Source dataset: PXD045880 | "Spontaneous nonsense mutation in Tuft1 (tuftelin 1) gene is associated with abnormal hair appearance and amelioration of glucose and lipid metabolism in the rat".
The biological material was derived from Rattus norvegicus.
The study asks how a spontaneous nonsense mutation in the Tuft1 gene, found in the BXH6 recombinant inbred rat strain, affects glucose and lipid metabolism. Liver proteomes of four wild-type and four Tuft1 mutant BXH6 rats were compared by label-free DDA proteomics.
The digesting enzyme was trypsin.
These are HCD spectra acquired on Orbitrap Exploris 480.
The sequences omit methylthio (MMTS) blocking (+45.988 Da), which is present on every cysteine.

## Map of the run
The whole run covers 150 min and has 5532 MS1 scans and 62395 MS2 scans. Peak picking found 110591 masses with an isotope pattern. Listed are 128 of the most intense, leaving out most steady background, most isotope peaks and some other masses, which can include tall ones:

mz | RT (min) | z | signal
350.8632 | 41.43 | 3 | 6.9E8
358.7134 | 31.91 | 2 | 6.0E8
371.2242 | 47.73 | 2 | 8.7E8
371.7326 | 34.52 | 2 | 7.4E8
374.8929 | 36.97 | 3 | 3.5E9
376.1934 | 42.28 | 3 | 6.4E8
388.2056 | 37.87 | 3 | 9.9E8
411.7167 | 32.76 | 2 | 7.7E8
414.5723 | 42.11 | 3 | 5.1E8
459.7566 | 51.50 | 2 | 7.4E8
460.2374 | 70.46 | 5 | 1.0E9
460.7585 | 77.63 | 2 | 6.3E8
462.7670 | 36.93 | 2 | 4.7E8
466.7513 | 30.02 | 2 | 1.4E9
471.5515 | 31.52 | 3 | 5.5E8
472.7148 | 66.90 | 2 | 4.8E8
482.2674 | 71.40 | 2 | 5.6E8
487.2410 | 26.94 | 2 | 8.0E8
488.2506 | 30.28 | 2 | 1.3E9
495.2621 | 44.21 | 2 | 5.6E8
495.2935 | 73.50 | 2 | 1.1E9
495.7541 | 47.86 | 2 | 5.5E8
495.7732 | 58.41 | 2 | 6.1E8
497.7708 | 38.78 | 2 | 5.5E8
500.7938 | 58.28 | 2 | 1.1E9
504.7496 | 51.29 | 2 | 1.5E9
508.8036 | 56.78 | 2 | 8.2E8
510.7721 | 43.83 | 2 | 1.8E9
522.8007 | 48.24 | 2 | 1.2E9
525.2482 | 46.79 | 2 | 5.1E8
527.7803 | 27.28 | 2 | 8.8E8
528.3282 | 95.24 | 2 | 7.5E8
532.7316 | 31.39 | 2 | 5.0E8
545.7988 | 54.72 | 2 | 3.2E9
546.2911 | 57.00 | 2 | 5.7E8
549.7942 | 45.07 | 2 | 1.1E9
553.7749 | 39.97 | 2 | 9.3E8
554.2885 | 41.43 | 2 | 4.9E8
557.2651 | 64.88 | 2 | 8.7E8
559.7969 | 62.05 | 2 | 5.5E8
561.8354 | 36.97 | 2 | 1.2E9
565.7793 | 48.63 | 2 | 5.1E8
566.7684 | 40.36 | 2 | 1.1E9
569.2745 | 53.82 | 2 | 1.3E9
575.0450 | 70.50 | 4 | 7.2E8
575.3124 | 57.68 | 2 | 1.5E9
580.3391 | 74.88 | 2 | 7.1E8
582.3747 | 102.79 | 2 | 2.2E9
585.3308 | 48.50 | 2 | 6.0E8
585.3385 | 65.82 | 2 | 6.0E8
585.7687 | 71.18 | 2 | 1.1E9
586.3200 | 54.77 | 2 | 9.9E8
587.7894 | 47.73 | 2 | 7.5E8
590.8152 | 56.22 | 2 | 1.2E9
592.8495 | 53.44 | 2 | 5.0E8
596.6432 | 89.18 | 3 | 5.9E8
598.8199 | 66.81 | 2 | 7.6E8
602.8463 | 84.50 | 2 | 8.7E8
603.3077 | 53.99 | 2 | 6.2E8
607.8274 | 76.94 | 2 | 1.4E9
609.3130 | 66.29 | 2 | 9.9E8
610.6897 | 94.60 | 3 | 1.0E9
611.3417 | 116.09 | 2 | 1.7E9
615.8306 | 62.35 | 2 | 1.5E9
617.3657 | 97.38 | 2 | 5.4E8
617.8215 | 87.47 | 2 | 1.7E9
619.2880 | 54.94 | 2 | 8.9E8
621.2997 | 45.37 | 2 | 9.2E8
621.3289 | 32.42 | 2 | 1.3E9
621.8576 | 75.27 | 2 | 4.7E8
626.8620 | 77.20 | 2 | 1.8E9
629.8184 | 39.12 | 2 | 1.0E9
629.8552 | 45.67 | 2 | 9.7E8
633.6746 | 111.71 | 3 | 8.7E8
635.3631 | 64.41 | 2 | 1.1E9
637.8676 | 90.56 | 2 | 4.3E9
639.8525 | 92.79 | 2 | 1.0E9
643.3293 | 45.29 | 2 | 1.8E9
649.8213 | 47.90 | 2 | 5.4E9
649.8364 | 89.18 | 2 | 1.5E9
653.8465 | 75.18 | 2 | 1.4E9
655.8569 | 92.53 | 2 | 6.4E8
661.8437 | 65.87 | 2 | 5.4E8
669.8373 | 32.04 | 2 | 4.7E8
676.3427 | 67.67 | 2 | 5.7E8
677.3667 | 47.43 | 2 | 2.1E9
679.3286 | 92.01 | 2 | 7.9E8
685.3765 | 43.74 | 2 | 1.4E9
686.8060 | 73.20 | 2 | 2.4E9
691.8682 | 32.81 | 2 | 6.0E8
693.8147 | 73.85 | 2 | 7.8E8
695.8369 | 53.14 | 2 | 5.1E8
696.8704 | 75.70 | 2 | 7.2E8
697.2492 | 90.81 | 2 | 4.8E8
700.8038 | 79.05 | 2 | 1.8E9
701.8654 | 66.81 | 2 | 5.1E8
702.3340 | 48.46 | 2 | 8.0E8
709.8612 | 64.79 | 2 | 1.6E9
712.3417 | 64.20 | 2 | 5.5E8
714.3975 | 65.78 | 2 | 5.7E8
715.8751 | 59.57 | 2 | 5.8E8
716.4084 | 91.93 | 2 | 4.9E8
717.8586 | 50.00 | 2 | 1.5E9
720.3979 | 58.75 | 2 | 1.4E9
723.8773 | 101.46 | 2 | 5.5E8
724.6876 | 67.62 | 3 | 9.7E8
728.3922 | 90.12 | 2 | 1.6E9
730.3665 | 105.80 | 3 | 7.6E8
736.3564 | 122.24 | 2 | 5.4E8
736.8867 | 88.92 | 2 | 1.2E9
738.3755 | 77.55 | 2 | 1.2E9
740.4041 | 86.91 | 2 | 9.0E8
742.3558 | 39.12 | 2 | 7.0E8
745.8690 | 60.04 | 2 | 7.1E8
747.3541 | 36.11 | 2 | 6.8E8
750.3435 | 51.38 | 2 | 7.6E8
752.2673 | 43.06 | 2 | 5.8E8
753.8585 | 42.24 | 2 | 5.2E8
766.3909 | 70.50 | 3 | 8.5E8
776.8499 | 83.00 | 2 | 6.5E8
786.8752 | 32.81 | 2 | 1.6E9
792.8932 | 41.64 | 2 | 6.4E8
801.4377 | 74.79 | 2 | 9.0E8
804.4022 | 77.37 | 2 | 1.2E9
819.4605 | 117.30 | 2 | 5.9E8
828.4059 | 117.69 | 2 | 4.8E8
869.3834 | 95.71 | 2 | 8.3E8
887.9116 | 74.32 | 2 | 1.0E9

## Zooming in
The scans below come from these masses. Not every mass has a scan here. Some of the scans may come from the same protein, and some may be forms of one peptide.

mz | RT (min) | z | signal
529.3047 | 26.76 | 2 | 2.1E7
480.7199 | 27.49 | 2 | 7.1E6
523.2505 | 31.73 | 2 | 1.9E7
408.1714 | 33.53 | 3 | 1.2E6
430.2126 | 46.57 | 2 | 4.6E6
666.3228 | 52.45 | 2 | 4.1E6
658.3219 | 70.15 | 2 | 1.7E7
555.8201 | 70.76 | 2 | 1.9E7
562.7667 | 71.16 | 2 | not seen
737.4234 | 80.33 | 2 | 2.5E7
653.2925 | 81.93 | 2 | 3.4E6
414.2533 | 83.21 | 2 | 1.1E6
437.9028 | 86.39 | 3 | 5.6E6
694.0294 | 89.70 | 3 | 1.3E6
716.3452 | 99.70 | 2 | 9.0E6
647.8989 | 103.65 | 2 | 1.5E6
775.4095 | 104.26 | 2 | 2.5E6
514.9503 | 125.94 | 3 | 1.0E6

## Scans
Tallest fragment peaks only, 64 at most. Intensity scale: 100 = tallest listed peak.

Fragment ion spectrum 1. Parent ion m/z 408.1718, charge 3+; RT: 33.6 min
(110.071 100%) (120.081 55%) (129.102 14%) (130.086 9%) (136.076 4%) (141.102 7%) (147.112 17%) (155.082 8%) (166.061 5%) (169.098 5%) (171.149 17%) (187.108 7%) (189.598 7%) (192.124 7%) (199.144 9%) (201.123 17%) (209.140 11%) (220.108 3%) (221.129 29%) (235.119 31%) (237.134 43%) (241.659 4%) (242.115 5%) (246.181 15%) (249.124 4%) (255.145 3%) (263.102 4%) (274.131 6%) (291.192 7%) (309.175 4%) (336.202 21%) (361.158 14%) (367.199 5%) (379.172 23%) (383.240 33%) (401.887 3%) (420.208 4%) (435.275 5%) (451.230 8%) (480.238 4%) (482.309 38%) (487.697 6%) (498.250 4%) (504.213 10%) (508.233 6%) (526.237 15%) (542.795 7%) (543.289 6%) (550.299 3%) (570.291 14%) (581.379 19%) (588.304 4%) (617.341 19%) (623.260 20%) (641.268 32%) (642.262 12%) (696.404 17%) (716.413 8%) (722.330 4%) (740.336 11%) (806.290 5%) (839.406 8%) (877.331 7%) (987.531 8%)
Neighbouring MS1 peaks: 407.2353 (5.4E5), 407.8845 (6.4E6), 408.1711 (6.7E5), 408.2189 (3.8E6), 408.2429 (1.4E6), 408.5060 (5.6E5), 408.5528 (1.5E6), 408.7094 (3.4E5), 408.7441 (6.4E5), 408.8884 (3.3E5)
What it could be:
1. TFPACDGSHNK (highly likely, 90%)
Assignments: immonium H at 110.07, immonium F at 120.08, y1-18 at 129.10, y1-17 at 130.09, y1 at 147.11, a2 at 221.13, b2 at 249.12, y9^2+ at 487.70, y7 at 806.29, y8 at 877.33
Looks chimeric with: HPGSFDVVHVK, 3+, precursor 407.88. Ions: b2 at 235.12, y2 at 246.18, b4 at 379.17, y3 at 383.24, y4 at 482.31, b5 at 526.24, y5 at 581.38, b6 at 641.27, y6 at 696.40, b7 at 740.34, b8 at 839.41, y9 at 987.53

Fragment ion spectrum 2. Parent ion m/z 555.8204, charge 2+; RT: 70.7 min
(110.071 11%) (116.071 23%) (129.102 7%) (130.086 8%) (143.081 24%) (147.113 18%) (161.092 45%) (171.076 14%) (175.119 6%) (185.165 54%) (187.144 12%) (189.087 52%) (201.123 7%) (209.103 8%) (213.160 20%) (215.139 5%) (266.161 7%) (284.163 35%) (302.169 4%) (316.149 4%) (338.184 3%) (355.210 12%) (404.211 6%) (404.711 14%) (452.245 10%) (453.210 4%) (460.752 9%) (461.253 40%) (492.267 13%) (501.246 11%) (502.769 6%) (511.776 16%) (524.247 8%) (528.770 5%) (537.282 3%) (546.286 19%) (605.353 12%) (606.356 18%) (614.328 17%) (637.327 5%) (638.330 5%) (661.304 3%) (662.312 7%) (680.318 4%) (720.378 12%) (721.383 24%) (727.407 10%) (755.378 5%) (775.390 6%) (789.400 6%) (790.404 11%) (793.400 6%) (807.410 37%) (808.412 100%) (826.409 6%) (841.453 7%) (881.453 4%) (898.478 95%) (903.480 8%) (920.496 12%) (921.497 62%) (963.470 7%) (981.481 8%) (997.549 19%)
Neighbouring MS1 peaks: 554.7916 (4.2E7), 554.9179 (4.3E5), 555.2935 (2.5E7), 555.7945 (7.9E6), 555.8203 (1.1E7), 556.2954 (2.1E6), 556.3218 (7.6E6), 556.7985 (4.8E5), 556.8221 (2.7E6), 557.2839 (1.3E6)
What it could be:
1. IVGNLLYYR (almost certain, 99%)
Assignments: y1 at 175.12, a2 at 185.17, b2 at 213.16, y2 at 338.18, y3 at 501.25, y4 at 614.33, y5 at 727.41, y6 at 841.45, y7-17 at 881.45, y7 at 898.48, y8 at 997.55

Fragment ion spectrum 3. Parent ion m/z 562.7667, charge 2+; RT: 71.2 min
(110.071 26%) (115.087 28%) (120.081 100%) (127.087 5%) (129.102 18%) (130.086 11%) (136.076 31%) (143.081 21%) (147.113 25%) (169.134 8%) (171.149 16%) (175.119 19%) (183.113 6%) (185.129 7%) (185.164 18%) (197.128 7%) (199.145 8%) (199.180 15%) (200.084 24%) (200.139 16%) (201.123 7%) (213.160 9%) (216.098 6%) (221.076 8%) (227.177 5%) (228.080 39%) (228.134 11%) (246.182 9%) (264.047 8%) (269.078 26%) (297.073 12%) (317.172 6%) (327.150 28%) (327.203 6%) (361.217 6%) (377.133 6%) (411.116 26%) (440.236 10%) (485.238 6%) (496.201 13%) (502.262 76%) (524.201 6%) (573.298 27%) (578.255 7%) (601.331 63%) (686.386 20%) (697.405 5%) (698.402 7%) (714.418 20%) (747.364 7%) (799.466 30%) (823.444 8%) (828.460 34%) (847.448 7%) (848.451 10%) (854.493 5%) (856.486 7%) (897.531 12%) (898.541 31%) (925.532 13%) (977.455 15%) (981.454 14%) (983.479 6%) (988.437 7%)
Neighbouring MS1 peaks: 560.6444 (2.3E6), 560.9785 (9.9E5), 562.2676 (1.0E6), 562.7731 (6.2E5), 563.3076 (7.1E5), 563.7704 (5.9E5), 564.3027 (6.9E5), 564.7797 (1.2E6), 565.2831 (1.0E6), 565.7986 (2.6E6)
What it could be:
1. FCNIVPTER (almost certain, 99%)
Assignments: immonium F at 120.08, y1 at 175.12, a2 at 269.08, b2 at 297.07, int(NIV) at 327.20, int(CNI) at 377.13, b3 at 411.12, y4-17 at 485.24, y4 at 502.26, b4 at 524.20, y5 at 601.33, y6 at 714.42, y7 at 828.46, y8 at 977.46

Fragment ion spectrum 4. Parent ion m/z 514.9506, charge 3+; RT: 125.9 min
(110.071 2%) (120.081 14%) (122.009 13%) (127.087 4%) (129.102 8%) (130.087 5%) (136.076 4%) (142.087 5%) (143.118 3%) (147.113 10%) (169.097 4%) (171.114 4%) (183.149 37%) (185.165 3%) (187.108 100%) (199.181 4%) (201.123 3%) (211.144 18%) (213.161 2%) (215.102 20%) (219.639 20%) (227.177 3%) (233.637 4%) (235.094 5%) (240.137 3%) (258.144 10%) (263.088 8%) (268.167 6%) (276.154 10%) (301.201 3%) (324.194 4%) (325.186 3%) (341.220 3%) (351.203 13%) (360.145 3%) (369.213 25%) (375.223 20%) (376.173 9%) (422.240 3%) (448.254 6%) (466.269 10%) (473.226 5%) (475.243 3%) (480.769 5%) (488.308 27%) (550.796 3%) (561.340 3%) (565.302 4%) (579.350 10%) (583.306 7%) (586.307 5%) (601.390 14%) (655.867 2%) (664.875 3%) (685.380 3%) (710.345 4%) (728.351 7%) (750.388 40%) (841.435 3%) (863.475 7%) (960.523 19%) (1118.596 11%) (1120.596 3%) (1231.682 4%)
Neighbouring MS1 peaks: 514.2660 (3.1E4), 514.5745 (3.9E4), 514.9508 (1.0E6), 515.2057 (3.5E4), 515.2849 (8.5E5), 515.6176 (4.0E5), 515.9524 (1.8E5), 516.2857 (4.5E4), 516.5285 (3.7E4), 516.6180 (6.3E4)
What it could be:
1. DVPLGTPLCIIVEK (almost certain, 99%)
Assignments: y1-18 at 129.10, y1-17 at 130.09, int(LG-28) at 143.12, y1 at 147.11, int(LG) at 171.11, int(PL-28) at 183.15, int(IV-28) at 185.17, a2 at 187.11, int(II-28) at 199.18, int(PL) at 211.14, int(IV) at 213.16, b2 at 215.10, int(II) at 227.18, int(LC-28) at 235.09, y2-18 at 258.14, int(LC) at 263.09, int(PLG) at 268.17, y2 at 276.15, y5^2+ at 301.20, int(PLGT) at 369.21, y3 at 375.22, int(LCI) at 376.17, int(PLGTP) at 466.27, int(PLCI) at 473.23, int(CIIV) at 475.24, y8^2+ at 480.77, y4 at 488.31, y10-18^2+ at 550.80, b6-18 at 565.30, int(PLGTPL) at 579.35, b6 at 583.31, int(PLCII) at 586.31, y5 at 601.39, y12-18^2+ at 655.87, y12^2+ at 664.88, int(PLCIIV) at 685.38, y6 at 750.39, y7 at 863.48, y8 at 960.52, y10 at 1118.60, y11 at 1231.68

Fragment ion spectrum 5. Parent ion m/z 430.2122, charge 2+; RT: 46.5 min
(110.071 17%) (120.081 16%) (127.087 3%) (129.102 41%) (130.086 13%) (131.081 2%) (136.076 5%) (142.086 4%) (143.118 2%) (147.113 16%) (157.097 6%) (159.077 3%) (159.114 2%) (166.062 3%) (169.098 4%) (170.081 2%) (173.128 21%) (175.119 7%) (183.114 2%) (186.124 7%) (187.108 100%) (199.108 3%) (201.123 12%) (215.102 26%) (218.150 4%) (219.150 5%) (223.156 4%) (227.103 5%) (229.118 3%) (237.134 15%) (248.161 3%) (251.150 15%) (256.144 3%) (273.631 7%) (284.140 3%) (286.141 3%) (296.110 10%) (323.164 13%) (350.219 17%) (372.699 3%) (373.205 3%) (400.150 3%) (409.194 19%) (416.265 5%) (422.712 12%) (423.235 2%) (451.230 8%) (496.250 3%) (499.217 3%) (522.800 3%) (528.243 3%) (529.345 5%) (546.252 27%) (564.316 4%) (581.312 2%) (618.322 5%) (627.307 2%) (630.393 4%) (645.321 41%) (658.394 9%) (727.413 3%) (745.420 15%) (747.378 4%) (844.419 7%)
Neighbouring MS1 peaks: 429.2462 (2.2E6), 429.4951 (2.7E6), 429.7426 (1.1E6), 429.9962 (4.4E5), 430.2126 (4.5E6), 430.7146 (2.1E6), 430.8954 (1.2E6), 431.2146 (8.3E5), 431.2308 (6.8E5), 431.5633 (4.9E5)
What it could be:
1. DVVHLCK (almost certain, 99%)
Assignments: immonium H at 110.07, y1-18 at 129.10, y1-17 at 130.09, y1 at 147.11, a2 at 187.11, b2 at 215.10, int(HL-28) at 223.16, int(VH) at 237.13, int(HL) at 251.15, y4^2+ at 273.63, y2 at 296.11, y5^2+ at 323.16, int(VHL) at 350.22, y6^2+ at 372.70, int(HLC) at 400.15, y3 at 409.19, a4 at 423.24, b4 at 451.23, int(VHLC) at 499.22, y4-18 at 528.24, y4 at 546.25, b5 at 564.32, y5 at 645.32

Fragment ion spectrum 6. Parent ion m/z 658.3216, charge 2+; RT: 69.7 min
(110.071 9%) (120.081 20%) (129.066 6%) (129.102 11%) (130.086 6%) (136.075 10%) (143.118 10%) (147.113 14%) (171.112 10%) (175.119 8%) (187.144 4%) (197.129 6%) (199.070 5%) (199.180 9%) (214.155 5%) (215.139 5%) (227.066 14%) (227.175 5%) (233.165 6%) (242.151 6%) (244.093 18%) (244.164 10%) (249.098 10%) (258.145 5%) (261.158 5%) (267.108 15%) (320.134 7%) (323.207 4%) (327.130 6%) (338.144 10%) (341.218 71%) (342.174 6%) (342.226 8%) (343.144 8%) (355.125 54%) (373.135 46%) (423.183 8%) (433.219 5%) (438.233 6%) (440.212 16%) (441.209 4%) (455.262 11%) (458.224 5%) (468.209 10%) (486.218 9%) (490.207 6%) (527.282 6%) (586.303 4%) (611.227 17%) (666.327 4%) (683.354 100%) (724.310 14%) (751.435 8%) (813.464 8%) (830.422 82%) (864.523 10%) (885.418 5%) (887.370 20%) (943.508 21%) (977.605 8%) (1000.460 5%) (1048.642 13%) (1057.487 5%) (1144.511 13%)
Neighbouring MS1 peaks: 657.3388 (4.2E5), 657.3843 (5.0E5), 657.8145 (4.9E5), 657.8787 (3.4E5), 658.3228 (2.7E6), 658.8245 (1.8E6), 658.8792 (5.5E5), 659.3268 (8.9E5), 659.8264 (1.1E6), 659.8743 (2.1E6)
What it could be:
1. EDQIFPMNPPK (almost certain, 99%)
Assignments: immonium F at 120.08, y1-18 at 129.10, y1-17 at 130.09, y1 at 147.11, int(QI-28) at 214.16, b2-18 at 227.07, int(IF-28) at 233.17, int(QI) at 242.15, int(DQ) at 244.09, y2 at 244.16, int(IF) at 261.16, y3-18 at 323.21, y3 at 341.22, int(PMN) at 343.14, b3-18 at 355.13, b3 at 373.14, y4-17 at 438.23, y4 at 455.26, a4 at 458.22, b4-18 at 468.21, b4 at 486.22, y5 at 586.30, y6-17 at 666.33, y6 at 683.35, y7 at 830.42, y8 at 943.51

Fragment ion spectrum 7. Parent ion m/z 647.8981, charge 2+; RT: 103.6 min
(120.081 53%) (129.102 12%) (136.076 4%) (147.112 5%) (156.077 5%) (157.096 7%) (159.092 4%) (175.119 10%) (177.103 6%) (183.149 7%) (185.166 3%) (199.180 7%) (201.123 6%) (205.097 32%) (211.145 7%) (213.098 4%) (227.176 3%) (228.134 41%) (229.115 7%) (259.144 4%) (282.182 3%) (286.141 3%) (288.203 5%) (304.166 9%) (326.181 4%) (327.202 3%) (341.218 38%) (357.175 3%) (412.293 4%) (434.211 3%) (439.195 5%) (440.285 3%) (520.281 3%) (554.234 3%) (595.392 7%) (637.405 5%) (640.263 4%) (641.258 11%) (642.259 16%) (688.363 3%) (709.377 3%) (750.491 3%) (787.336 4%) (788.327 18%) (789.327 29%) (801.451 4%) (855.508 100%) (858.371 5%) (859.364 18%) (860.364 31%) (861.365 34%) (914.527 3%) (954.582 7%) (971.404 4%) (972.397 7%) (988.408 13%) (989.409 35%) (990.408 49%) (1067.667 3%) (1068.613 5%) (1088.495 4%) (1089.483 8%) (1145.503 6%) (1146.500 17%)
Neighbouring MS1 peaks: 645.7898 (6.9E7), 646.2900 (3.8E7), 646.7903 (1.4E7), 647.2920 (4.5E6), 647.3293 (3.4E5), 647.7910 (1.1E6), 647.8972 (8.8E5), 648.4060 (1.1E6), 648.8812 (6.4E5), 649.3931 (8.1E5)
What it could be:
1. LNLVPYPPLLR (almost certain, 99%)
Assignments: immonium Y at 136.08, y1 at 175.12, b2 at 228.13, y2 at 288.20, int(NLV) at 327.20, b3 at 341.22, a4 at 412.29, b4 at 440.29, y5 at 595.39, y7 at 855.51, y8 at 954.58, y9 at 1067.67

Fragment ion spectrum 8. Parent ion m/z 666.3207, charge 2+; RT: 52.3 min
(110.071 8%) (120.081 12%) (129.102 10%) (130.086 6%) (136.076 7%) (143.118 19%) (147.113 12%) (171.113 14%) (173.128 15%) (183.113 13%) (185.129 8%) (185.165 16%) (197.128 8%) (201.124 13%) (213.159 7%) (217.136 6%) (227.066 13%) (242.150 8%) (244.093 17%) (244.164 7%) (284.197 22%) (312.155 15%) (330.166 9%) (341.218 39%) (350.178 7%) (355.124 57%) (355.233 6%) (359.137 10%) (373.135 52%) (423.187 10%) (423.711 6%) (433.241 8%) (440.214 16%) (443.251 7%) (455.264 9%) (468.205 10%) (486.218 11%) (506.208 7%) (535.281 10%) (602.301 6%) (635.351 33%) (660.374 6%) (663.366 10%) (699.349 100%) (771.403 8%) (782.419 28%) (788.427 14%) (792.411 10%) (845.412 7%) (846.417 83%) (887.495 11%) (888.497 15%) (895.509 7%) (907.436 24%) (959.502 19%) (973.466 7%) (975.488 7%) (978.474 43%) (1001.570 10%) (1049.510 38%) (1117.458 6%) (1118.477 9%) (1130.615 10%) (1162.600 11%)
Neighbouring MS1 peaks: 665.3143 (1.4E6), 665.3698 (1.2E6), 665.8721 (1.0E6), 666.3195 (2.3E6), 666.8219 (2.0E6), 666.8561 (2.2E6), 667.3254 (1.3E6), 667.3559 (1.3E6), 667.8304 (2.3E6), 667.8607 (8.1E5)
Against scan 6, this peptide measures about 16.00 Da heavier. Recurring here: that scan's b3, b4, y1, y2, y3 and y4. Shifted by that mass: scan 6's y5 to 602.30, y6 to 699.35, y7 to 846.42, y8 to 959.50.
What it could be:
1. EDQIFPM[+15.9949]NPPK (almost certain, 99%)
Assignments: immonium F at 120.08, y1-18 at 129.10, y1-17 at 130.09, y1 at 147.11, b2-18 at 227.07, int(QI) at 242.15, int(DQ) at 244.09, y2 at 244.16, y3 at 341.22, y6^2+ at 350.18, b3-18 at 355.12, int(PM[+15.9949]N) at 359.14, b3 at 373.14, y7^2+ at 423.71, y4 at 455.26, b4-18 at 468.21, b4 at 486.22, int(FPM[+15.9949]N) at 506.21, y5 at 602.30, y6-64 at 635.35, y6 at 699.35, y7-64 at 782.42, y7 at 846.42, y8-64 at 895.51, y8 at 959.50
Looks chimeric with: GILAADESTGSIAK, 2+, precursor 666.86. Ions: b2 at 171.11, b3 at 284.20, b4 at 355.23, y7 at 663.37, y8 at 792.41, y9 at 907.44, y10 at 978.47, y11 at 1049.51, y12 at 1162.60

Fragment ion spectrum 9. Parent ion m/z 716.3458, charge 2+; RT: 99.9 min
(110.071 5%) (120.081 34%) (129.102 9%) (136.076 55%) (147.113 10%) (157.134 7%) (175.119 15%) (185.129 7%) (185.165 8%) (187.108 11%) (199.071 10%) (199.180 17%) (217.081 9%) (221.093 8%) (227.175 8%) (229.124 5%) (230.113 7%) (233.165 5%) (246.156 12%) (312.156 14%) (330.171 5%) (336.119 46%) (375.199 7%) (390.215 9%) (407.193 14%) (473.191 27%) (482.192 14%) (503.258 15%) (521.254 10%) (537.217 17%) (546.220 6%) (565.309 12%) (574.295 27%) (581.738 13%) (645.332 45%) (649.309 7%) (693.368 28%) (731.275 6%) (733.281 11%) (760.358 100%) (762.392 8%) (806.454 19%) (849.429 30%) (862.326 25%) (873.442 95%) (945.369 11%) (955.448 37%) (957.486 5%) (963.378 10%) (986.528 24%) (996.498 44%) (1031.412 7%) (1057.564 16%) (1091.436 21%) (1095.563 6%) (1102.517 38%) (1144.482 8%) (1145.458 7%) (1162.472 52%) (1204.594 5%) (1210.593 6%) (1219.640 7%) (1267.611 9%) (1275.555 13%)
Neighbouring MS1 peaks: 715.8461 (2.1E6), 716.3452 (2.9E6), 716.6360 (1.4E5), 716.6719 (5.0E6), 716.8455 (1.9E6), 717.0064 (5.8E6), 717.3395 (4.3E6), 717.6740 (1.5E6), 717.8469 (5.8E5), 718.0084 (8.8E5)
What it could be:
1. ESIFCIQYNIR (almost certain, 99%)
Assignments: immonium F at 120.08, immonium Y at 136.08, y1 at 175.12, b2-18 at 199.07, b2 at 217.08, b3-18 at 312.16, y4 at 565.31, y5 at 693.37, y6 at 806.45, y7 at 955.45, y8 at 1102.52, b9 at 1144.48
Looks chimeric with: YGDVFSLQMGWK, 2+, precursor 715.84. Ions: y1 at 147.11, b2 at 221.09, b3 at 336.12, y3 at 390.22, y4 at 521.25, y5 at 649.31, y6 at 762.39, y7 at 849.43, y8 at 996.50, y9 at 1095.56, y10 at 1210.59, y11 at 1267.61

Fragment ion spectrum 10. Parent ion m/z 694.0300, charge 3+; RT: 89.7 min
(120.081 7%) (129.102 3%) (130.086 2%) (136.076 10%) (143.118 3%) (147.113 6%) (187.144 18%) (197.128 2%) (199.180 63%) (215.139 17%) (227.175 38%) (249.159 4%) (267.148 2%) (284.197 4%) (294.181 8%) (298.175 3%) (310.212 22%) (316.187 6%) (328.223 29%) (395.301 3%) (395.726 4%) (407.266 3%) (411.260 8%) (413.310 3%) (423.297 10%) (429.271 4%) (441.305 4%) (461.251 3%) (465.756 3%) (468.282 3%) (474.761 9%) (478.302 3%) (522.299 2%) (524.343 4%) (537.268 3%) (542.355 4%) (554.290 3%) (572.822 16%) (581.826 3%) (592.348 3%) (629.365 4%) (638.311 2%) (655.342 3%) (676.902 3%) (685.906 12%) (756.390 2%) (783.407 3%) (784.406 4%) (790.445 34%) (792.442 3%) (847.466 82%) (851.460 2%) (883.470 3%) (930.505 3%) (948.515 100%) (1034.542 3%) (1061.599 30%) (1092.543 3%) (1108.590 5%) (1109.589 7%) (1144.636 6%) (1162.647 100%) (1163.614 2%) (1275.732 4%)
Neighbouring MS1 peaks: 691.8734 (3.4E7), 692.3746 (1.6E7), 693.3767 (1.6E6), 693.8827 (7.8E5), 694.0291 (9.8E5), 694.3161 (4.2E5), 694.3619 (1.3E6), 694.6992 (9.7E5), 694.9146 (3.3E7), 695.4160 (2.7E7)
What it could be:
1. AVQGLTQGAGYGGQFALWQK (more likely than not, 70%)
Assignments: immonium F at 120.08, y1-18 at 129.10, y1-17 at 130.09, immonium Y at 136.08, a2 at 143.12, y1 at 147.11, y3 at 461.25, y6 at 792.44, b10 at 883.47, y9 at 1034.54

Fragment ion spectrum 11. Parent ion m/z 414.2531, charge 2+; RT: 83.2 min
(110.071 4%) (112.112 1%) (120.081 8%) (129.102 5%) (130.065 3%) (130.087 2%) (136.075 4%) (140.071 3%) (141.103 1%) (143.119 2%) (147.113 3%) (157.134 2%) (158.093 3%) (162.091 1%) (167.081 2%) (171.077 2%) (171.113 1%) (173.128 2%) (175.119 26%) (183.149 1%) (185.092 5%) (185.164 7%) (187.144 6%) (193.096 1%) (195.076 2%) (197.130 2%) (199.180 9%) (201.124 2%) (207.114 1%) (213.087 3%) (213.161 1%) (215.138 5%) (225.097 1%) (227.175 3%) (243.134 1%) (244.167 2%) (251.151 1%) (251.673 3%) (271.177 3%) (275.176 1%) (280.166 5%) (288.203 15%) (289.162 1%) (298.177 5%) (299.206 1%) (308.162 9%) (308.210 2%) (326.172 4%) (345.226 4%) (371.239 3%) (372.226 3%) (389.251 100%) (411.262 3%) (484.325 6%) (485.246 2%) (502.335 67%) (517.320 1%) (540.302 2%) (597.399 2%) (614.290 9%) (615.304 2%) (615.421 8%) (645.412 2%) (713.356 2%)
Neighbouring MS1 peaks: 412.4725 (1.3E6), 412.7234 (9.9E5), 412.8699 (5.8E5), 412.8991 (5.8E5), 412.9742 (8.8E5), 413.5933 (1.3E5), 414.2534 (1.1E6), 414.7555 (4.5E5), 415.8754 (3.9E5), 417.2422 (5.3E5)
What it could be:
1. [-17.0265]-QTIITLR (almost certain, 98%)
Assignments: y1-17 at 158.09, y1 at 175.12, a2 at 185.09, int(TI-28) at 187.14, b2-18 at 195.08, int(TI-18) at 197.13, int(II-28) at 199.18, b2 at 213.09, int(TI) at 215.14, int(II) at 227.18, y4^2+ at 251.67, y2-17 at 271.18, y2 at 288.20, a3 at 298.18, y5-18^2+ at 299.21, b3-18 at 308.16, y5^2+ at 308.21, b3 at 326.17, y3-18 at 371.24, y3-17 at 372.23, y3 at 389.25, y4-18 at 484.33, y4 at 502.34, b5 at 540.30, y5 at 615.42

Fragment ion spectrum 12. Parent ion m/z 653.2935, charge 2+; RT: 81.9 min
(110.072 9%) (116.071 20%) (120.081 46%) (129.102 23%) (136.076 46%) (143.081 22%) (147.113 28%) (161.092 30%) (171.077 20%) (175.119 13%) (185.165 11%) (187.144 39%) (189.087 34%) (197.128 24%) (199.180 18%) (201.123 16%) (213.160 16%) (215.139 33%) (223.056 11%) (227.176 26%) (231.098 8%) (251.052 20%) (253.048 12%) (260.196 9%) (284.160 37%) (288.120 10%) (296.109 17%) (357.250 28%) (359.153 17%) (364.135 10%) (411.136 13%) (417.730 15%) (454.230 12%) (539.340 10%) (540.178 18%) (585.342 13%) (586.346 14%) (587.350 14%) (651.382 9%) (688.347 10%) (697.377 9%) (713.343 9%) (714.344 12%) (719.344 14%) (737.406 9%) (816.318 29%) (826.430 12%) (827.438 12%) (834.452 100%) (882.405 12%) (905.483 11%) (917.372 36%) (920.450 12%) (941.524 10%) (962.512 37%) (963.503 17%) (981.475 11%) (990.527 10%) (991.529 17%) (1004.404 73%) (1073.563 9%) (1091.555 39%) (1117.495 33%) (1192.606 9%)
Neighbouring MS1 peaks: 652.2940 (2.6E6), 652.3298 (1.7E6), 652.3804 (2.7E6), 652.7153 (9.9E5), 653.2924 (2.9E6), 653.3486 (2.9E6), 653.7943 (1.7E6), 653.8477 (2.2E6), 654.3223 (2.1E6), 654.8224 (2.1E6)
What it could be:
1. STLSTYLEDCK (almost certain, 99%)
Assignments: y1-18 at 129.10, immonium Y at 136.08, y1 at 147.11, a2 at 161.09, b2-18 at 171.08, b2 at 189.09, b3-18 at 284.16, y2 at 296.11, y3 at 411.14, y4 at 540.18, y6 at 816.32, y7 at 917.37, y8 at 1004.40, y9 at 1117.50
Looks chimeric with: LTEGAPSGWFLK, 2+, precursor 653.35. Ions: b2 at 215.14, y2 at 260.20, b8 at 713.34, y7 at 834.45, y8 at 905.48, y9 at 962.51, y10 at 1091.56, y11 at 1192.61

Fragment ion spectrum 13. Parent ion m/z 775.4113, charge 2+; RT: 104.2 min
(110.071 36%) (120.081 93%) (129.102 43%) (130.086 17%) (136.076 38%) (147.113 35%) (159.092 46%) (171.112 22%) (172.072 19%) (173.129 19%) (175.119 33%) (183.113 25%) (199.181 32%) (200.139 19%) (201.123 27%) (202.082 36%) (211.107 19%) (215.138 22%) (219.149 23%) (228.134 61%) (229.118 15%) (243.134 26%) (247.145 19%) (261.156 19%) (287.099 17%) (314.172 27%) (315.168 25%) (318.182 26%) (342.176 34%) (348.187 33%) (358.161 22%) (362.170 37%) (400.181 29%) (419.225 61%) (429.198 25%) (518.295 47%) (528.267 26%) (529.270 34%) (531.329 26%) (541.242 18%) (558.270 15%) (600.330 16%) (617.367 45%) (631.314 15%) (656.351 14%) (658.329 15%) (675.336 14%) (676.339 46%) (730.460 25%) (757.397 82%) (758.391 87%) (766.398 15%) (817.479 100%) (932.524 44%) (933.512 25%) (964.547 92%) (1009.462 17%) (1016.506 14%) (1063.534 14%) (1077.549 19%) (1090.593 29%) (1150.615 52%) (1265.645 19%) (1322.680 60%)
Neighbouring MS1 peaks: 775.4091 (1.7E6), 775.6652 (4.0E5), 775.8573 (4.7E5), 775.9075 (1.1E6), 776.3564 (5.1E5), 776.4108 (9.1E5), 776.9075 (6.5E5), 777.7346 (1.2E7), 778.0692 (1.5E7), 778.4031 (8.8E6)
What it could be:
1. LNGDWFSIVVASNK (almost certain, 99%)
Assignments: immonium F at 120.08, y1-18 at 129.10, y1-17 at 130.09, y1 at 147.11, immonium W at 159.09, int(VA) at 171.11, int(NG) at 172.07, int(SI-28) at 173.13, int(SI-18) at 183.11, a2 at 200.14, int(SI) at 201.12, int(SN) at 202.08, b2-17 at 211.11, b2 at 228.13, y2 at 261.16, int(NGD) at 287.10, y3 at 348.19, b4 at 400.18, y4 at 419.23, y5 at 518.30, y6-17 at 600.33, y6 at 617.37, y7 at 730.46, precursor-18^2+ at 766.40, y8 at 817.48, y9 at 964.55, y10 at 1150.62, y11 at 1265.65, y12 at 1322.68

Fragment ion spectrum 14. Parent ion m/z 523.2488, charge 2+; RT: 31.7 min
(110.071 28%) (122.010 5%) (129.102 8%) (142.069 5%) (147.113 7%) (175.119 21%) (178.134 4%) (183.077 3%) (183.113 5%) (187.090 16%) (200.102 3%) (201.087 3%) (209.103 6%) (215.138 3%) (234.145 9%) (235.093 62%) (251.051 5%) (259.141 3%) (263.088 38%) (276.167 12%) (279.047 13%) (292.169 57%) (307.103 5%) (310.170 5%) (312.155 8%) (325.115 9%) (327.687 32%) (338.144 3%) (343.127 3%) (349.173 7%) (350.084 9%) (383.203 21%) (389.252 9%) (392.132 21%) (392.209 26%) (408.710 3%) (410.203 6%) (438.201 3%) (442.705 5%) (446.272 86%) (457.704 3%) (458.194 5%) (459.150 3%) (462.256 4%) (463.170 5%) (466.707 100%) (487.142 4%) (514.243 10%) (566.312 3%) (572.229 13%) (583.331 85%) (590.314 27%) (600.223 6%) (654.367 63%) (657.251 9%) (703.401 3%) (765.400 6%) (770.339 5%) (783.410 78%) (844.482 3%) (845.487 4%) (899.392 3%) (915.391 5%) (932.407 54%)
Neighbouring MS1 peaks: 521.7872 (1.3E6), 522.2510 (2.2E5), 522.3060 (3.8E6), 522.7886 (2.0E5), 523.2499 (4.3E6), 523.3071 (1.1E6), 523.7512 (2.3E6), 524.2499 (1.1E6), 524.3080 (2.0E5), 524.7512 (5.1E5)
What it could be:
1. LCEAHGITR (almost certain, 99%)
Assignments: immonium H at 110.07, y1 at 175.12, int(EA-18) at 183.08, int(EA) at 201.09, int(AH) at 209.10, int(IT) at 215.14, a2 at 235.09, int(CE-28) at 251.05, y2-17 at 259.14, b2 at 263.09, y2 at 276.17, int(CE) at 279.05, y5^2+ at 292.17, y6^2+ at 327.69, int(EAH) at 338.14, int(CEA) at 350.08, y7-18^2+ at 383.20, y3 at 389.25, b3 at 392.13, y7^2+ at 392.21, y4 at 446.27, y8-18^2+ at 457.70, y8-17^2+ at 458.19, b4 at 463.17, y8^2+ at 466.71, int(CEAH) at 487.14, precursor-18^2+ at 514.24, a5 at 572.23, y5 at 583.33, b5 at 600.22, y6 at 654.37, b6 at 657.25, y7-18 at 765.40, b7 at 770.34, y7 at 783.41, y8 at 932.41

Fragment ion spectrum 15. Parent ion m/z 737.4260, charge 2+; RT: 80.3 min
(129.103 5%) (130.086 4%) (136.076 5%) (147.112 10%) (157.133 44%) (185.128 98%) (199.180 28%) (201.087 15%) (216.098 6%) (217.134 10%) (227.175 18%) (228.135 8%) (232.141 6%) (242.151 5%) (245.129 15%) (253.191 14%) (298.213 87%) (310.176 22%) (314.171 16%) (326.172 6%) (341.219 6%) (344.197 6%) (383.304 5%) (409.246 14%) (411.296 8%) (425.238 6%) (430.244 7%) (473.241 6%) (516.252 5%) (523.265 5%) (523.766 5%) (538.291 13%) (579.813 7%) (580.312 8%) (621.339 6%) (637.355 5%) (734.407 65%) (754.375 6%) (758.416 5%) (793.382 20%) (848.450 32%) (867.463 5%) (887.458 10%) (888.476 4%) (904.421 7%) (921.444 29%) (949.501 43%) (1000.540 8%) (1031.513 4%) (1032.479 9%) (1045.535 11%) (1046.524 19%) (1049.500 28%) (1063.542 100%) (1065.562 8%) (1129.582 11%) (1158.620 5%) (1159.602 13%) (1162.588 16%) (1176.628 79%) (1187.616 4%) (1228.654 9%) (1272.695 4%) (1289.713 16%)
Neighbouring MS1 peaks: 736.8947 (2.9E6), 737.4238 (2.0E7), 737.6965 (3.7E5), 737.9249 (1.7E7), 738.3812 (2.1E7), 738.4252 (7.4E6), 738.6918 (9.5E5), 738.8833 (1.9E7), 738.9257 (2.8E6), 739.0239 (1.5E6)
What it could be:
1. ALIINTNPVEVYK (almost certain, 99%)
Assignments: y1-18 at 129.10, y1-17 at 130.09, immonium Y at 136.08, y1 at 147.11, a2 at 157.13, b2 at 185.13, int(LI-28) at 199.18, int(NT) at 216.10, int(LI) at 227.18, int(IN) at 228.14, b3 at 298.21, y2 at 310.18, int(PVE) at 326.17, int(IIN) at 341.22, a4 at 383.30, y3 at 409.25, b4 at 411.30, int(PVEV) at 425.24, y9-18^2+ at 523.27, y9-17^2+ at 523.77, y4 at 538.29, y10-18^2+ at 579.81, y10-18^2+ 13C at 580.31, y5 at 637.36, y6 at 734.41, y7 at 848.45, y8 at 949.50, y9-18 at 1045.54, y9-17 at 1046.52, y9 at 1063.54, y10-18 at 1158.62, y10-17 at 1159.60, y10 at 1176.63, y11-17 at 1272.70, y11 at 1289.71
Looks chimeric with: PFVELETNLPASR, 2+, precursor 736.90. Ions: b2 at 245.13, b3 at 344.20, y4 at 430.24, b4 at 473.24, y7 at 758.42, y8 at 887.46, y9 at 1000.54, y10 at 1129.58, y11 at 1228.65

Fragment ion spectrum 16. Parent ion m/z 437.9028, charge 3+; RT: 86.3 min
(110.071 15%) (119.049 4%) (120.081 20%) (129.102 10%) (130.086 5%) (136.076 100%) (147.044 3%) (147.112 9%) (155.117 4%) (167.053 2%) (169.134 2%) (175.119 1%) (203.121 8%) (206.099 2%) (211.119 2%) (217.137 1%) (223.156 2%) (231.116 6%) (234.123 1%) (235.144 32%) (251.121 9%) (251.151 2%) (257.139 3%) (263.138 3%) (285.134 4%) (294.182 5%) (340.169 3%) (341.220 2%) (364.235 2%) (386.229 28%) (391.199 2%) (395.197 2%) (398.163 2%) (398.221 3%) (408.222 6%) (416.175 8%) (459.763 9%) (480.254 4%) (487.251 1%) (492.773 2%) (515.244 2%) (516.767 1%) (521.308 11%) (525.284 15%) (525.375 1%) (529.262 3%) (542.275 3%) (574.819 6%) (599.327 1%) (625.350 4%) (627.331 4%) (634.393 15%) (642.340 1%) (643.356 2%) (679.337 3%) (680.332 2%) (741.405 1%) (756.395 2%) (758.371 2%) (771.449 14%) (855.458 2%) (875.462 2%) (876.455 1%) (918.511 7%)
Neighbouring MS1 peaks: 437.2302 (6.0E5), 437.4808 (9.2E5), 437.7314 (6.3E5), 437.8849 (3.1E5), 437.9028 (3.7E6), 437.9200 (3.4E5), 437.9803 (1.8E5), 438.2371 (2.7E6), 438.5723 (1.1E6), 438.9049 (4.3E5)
What it could be:
1. YVMFHLINFK (almost certain, 99%)
Assignments: immonium H at 110.07, immonium F at 120.08, y1-18 at 129.10, y1-17 at 130.09, immonium Y at 136.08, y1 at 147.11, int(VM-28) at 203.12, int(HL-28) at 223.16, int(VM) at 231.12, a2 at 235.14, int(HL) at 251.15, int(FH-28) at 257.14, b2 at 263.14, int(FH) at 285.13, y2 at 294.18, int(LIN) at 341.22, int(HLI) at 364.24, y6^2+ at 386.23, y3-17 at 391.20, int(FHL) at 398.22, y3 at 408.22, int(MFH) at 416.18, y7^2+ at 459.76, int(VMFH) at 515.24, y8-17^2+ at 516.77, y4 at 521.31, y8^2+ at 525.28, int(MFHL) at 529.26, y9^2+ at 574.82, y5 at 634.39, y6 at 771.45, y7 at 918.51

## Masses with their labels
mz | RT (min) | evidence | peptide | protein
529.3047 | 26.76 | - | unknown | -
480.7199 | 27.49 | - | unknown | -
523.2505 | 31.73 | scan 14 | LCEAHGITR | Major urinary protein (P02761)
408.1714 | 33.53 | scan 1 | TFPACDGSHNK | Cisd2
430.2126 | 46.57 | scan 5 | DVVHLCK | Thnsl2
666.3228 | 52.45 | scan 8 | EDQIFPM[+15.9949]NPPK | Myh2
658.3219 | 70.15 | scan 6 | EDQIFPMNPPK | Myh2
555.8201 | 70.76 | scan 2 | IVGNLLYYR | Iqgap2
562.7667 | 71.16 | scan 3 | FCNIVPTER | Hgfac
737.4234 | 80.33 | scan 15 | ALIINTNPVEVYK | Iqgap2
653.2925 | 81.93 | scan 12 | STLSTYLEDCK | Commd3
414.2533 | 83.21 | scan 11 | [-17.0265]-QTIITLR | Iqgap2
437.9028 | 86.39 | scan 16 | YVMFHLINFK | Major urinary protein (P02761)
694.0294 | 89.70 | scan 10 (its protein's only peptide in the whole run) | AVQGLTQGAGYGGQFALWQK (uncertain) | Slc17a3, if the peptide is right (rests on one peptide)
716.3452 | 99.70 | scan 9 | ESIFCIQYNIR | Myh2
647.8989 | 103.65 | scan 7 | LNLVPYPPLLR | Mrps34
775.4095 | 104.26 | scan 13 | LNGDWFSIVVASNK | Major urinary protein (P02761)
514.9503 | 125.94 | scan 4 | DVPLGTPLCIIVEK | Dlat

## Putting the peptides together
- Scans 2, 11 and 15: 3 peptides of IQ motif containing GTPase activating protein 2 (Iqgap2, A0A8I6AM38). These scans cover residues 232-238, 997-1009 and 1099-1107 of its 1575 residues.
- Scans 6, 8 and 9: 2 peptides of Myosin-2 (Myh2, G3V6E1). These scans cover residues 74-84 and 816-826 of its 1942 residues.
- Scans 13, 14 and 16: 3 peptides of Major urinary protein (P02761). These scans cover residues 34-47, 119-128 and 156-164 of its 181 residues.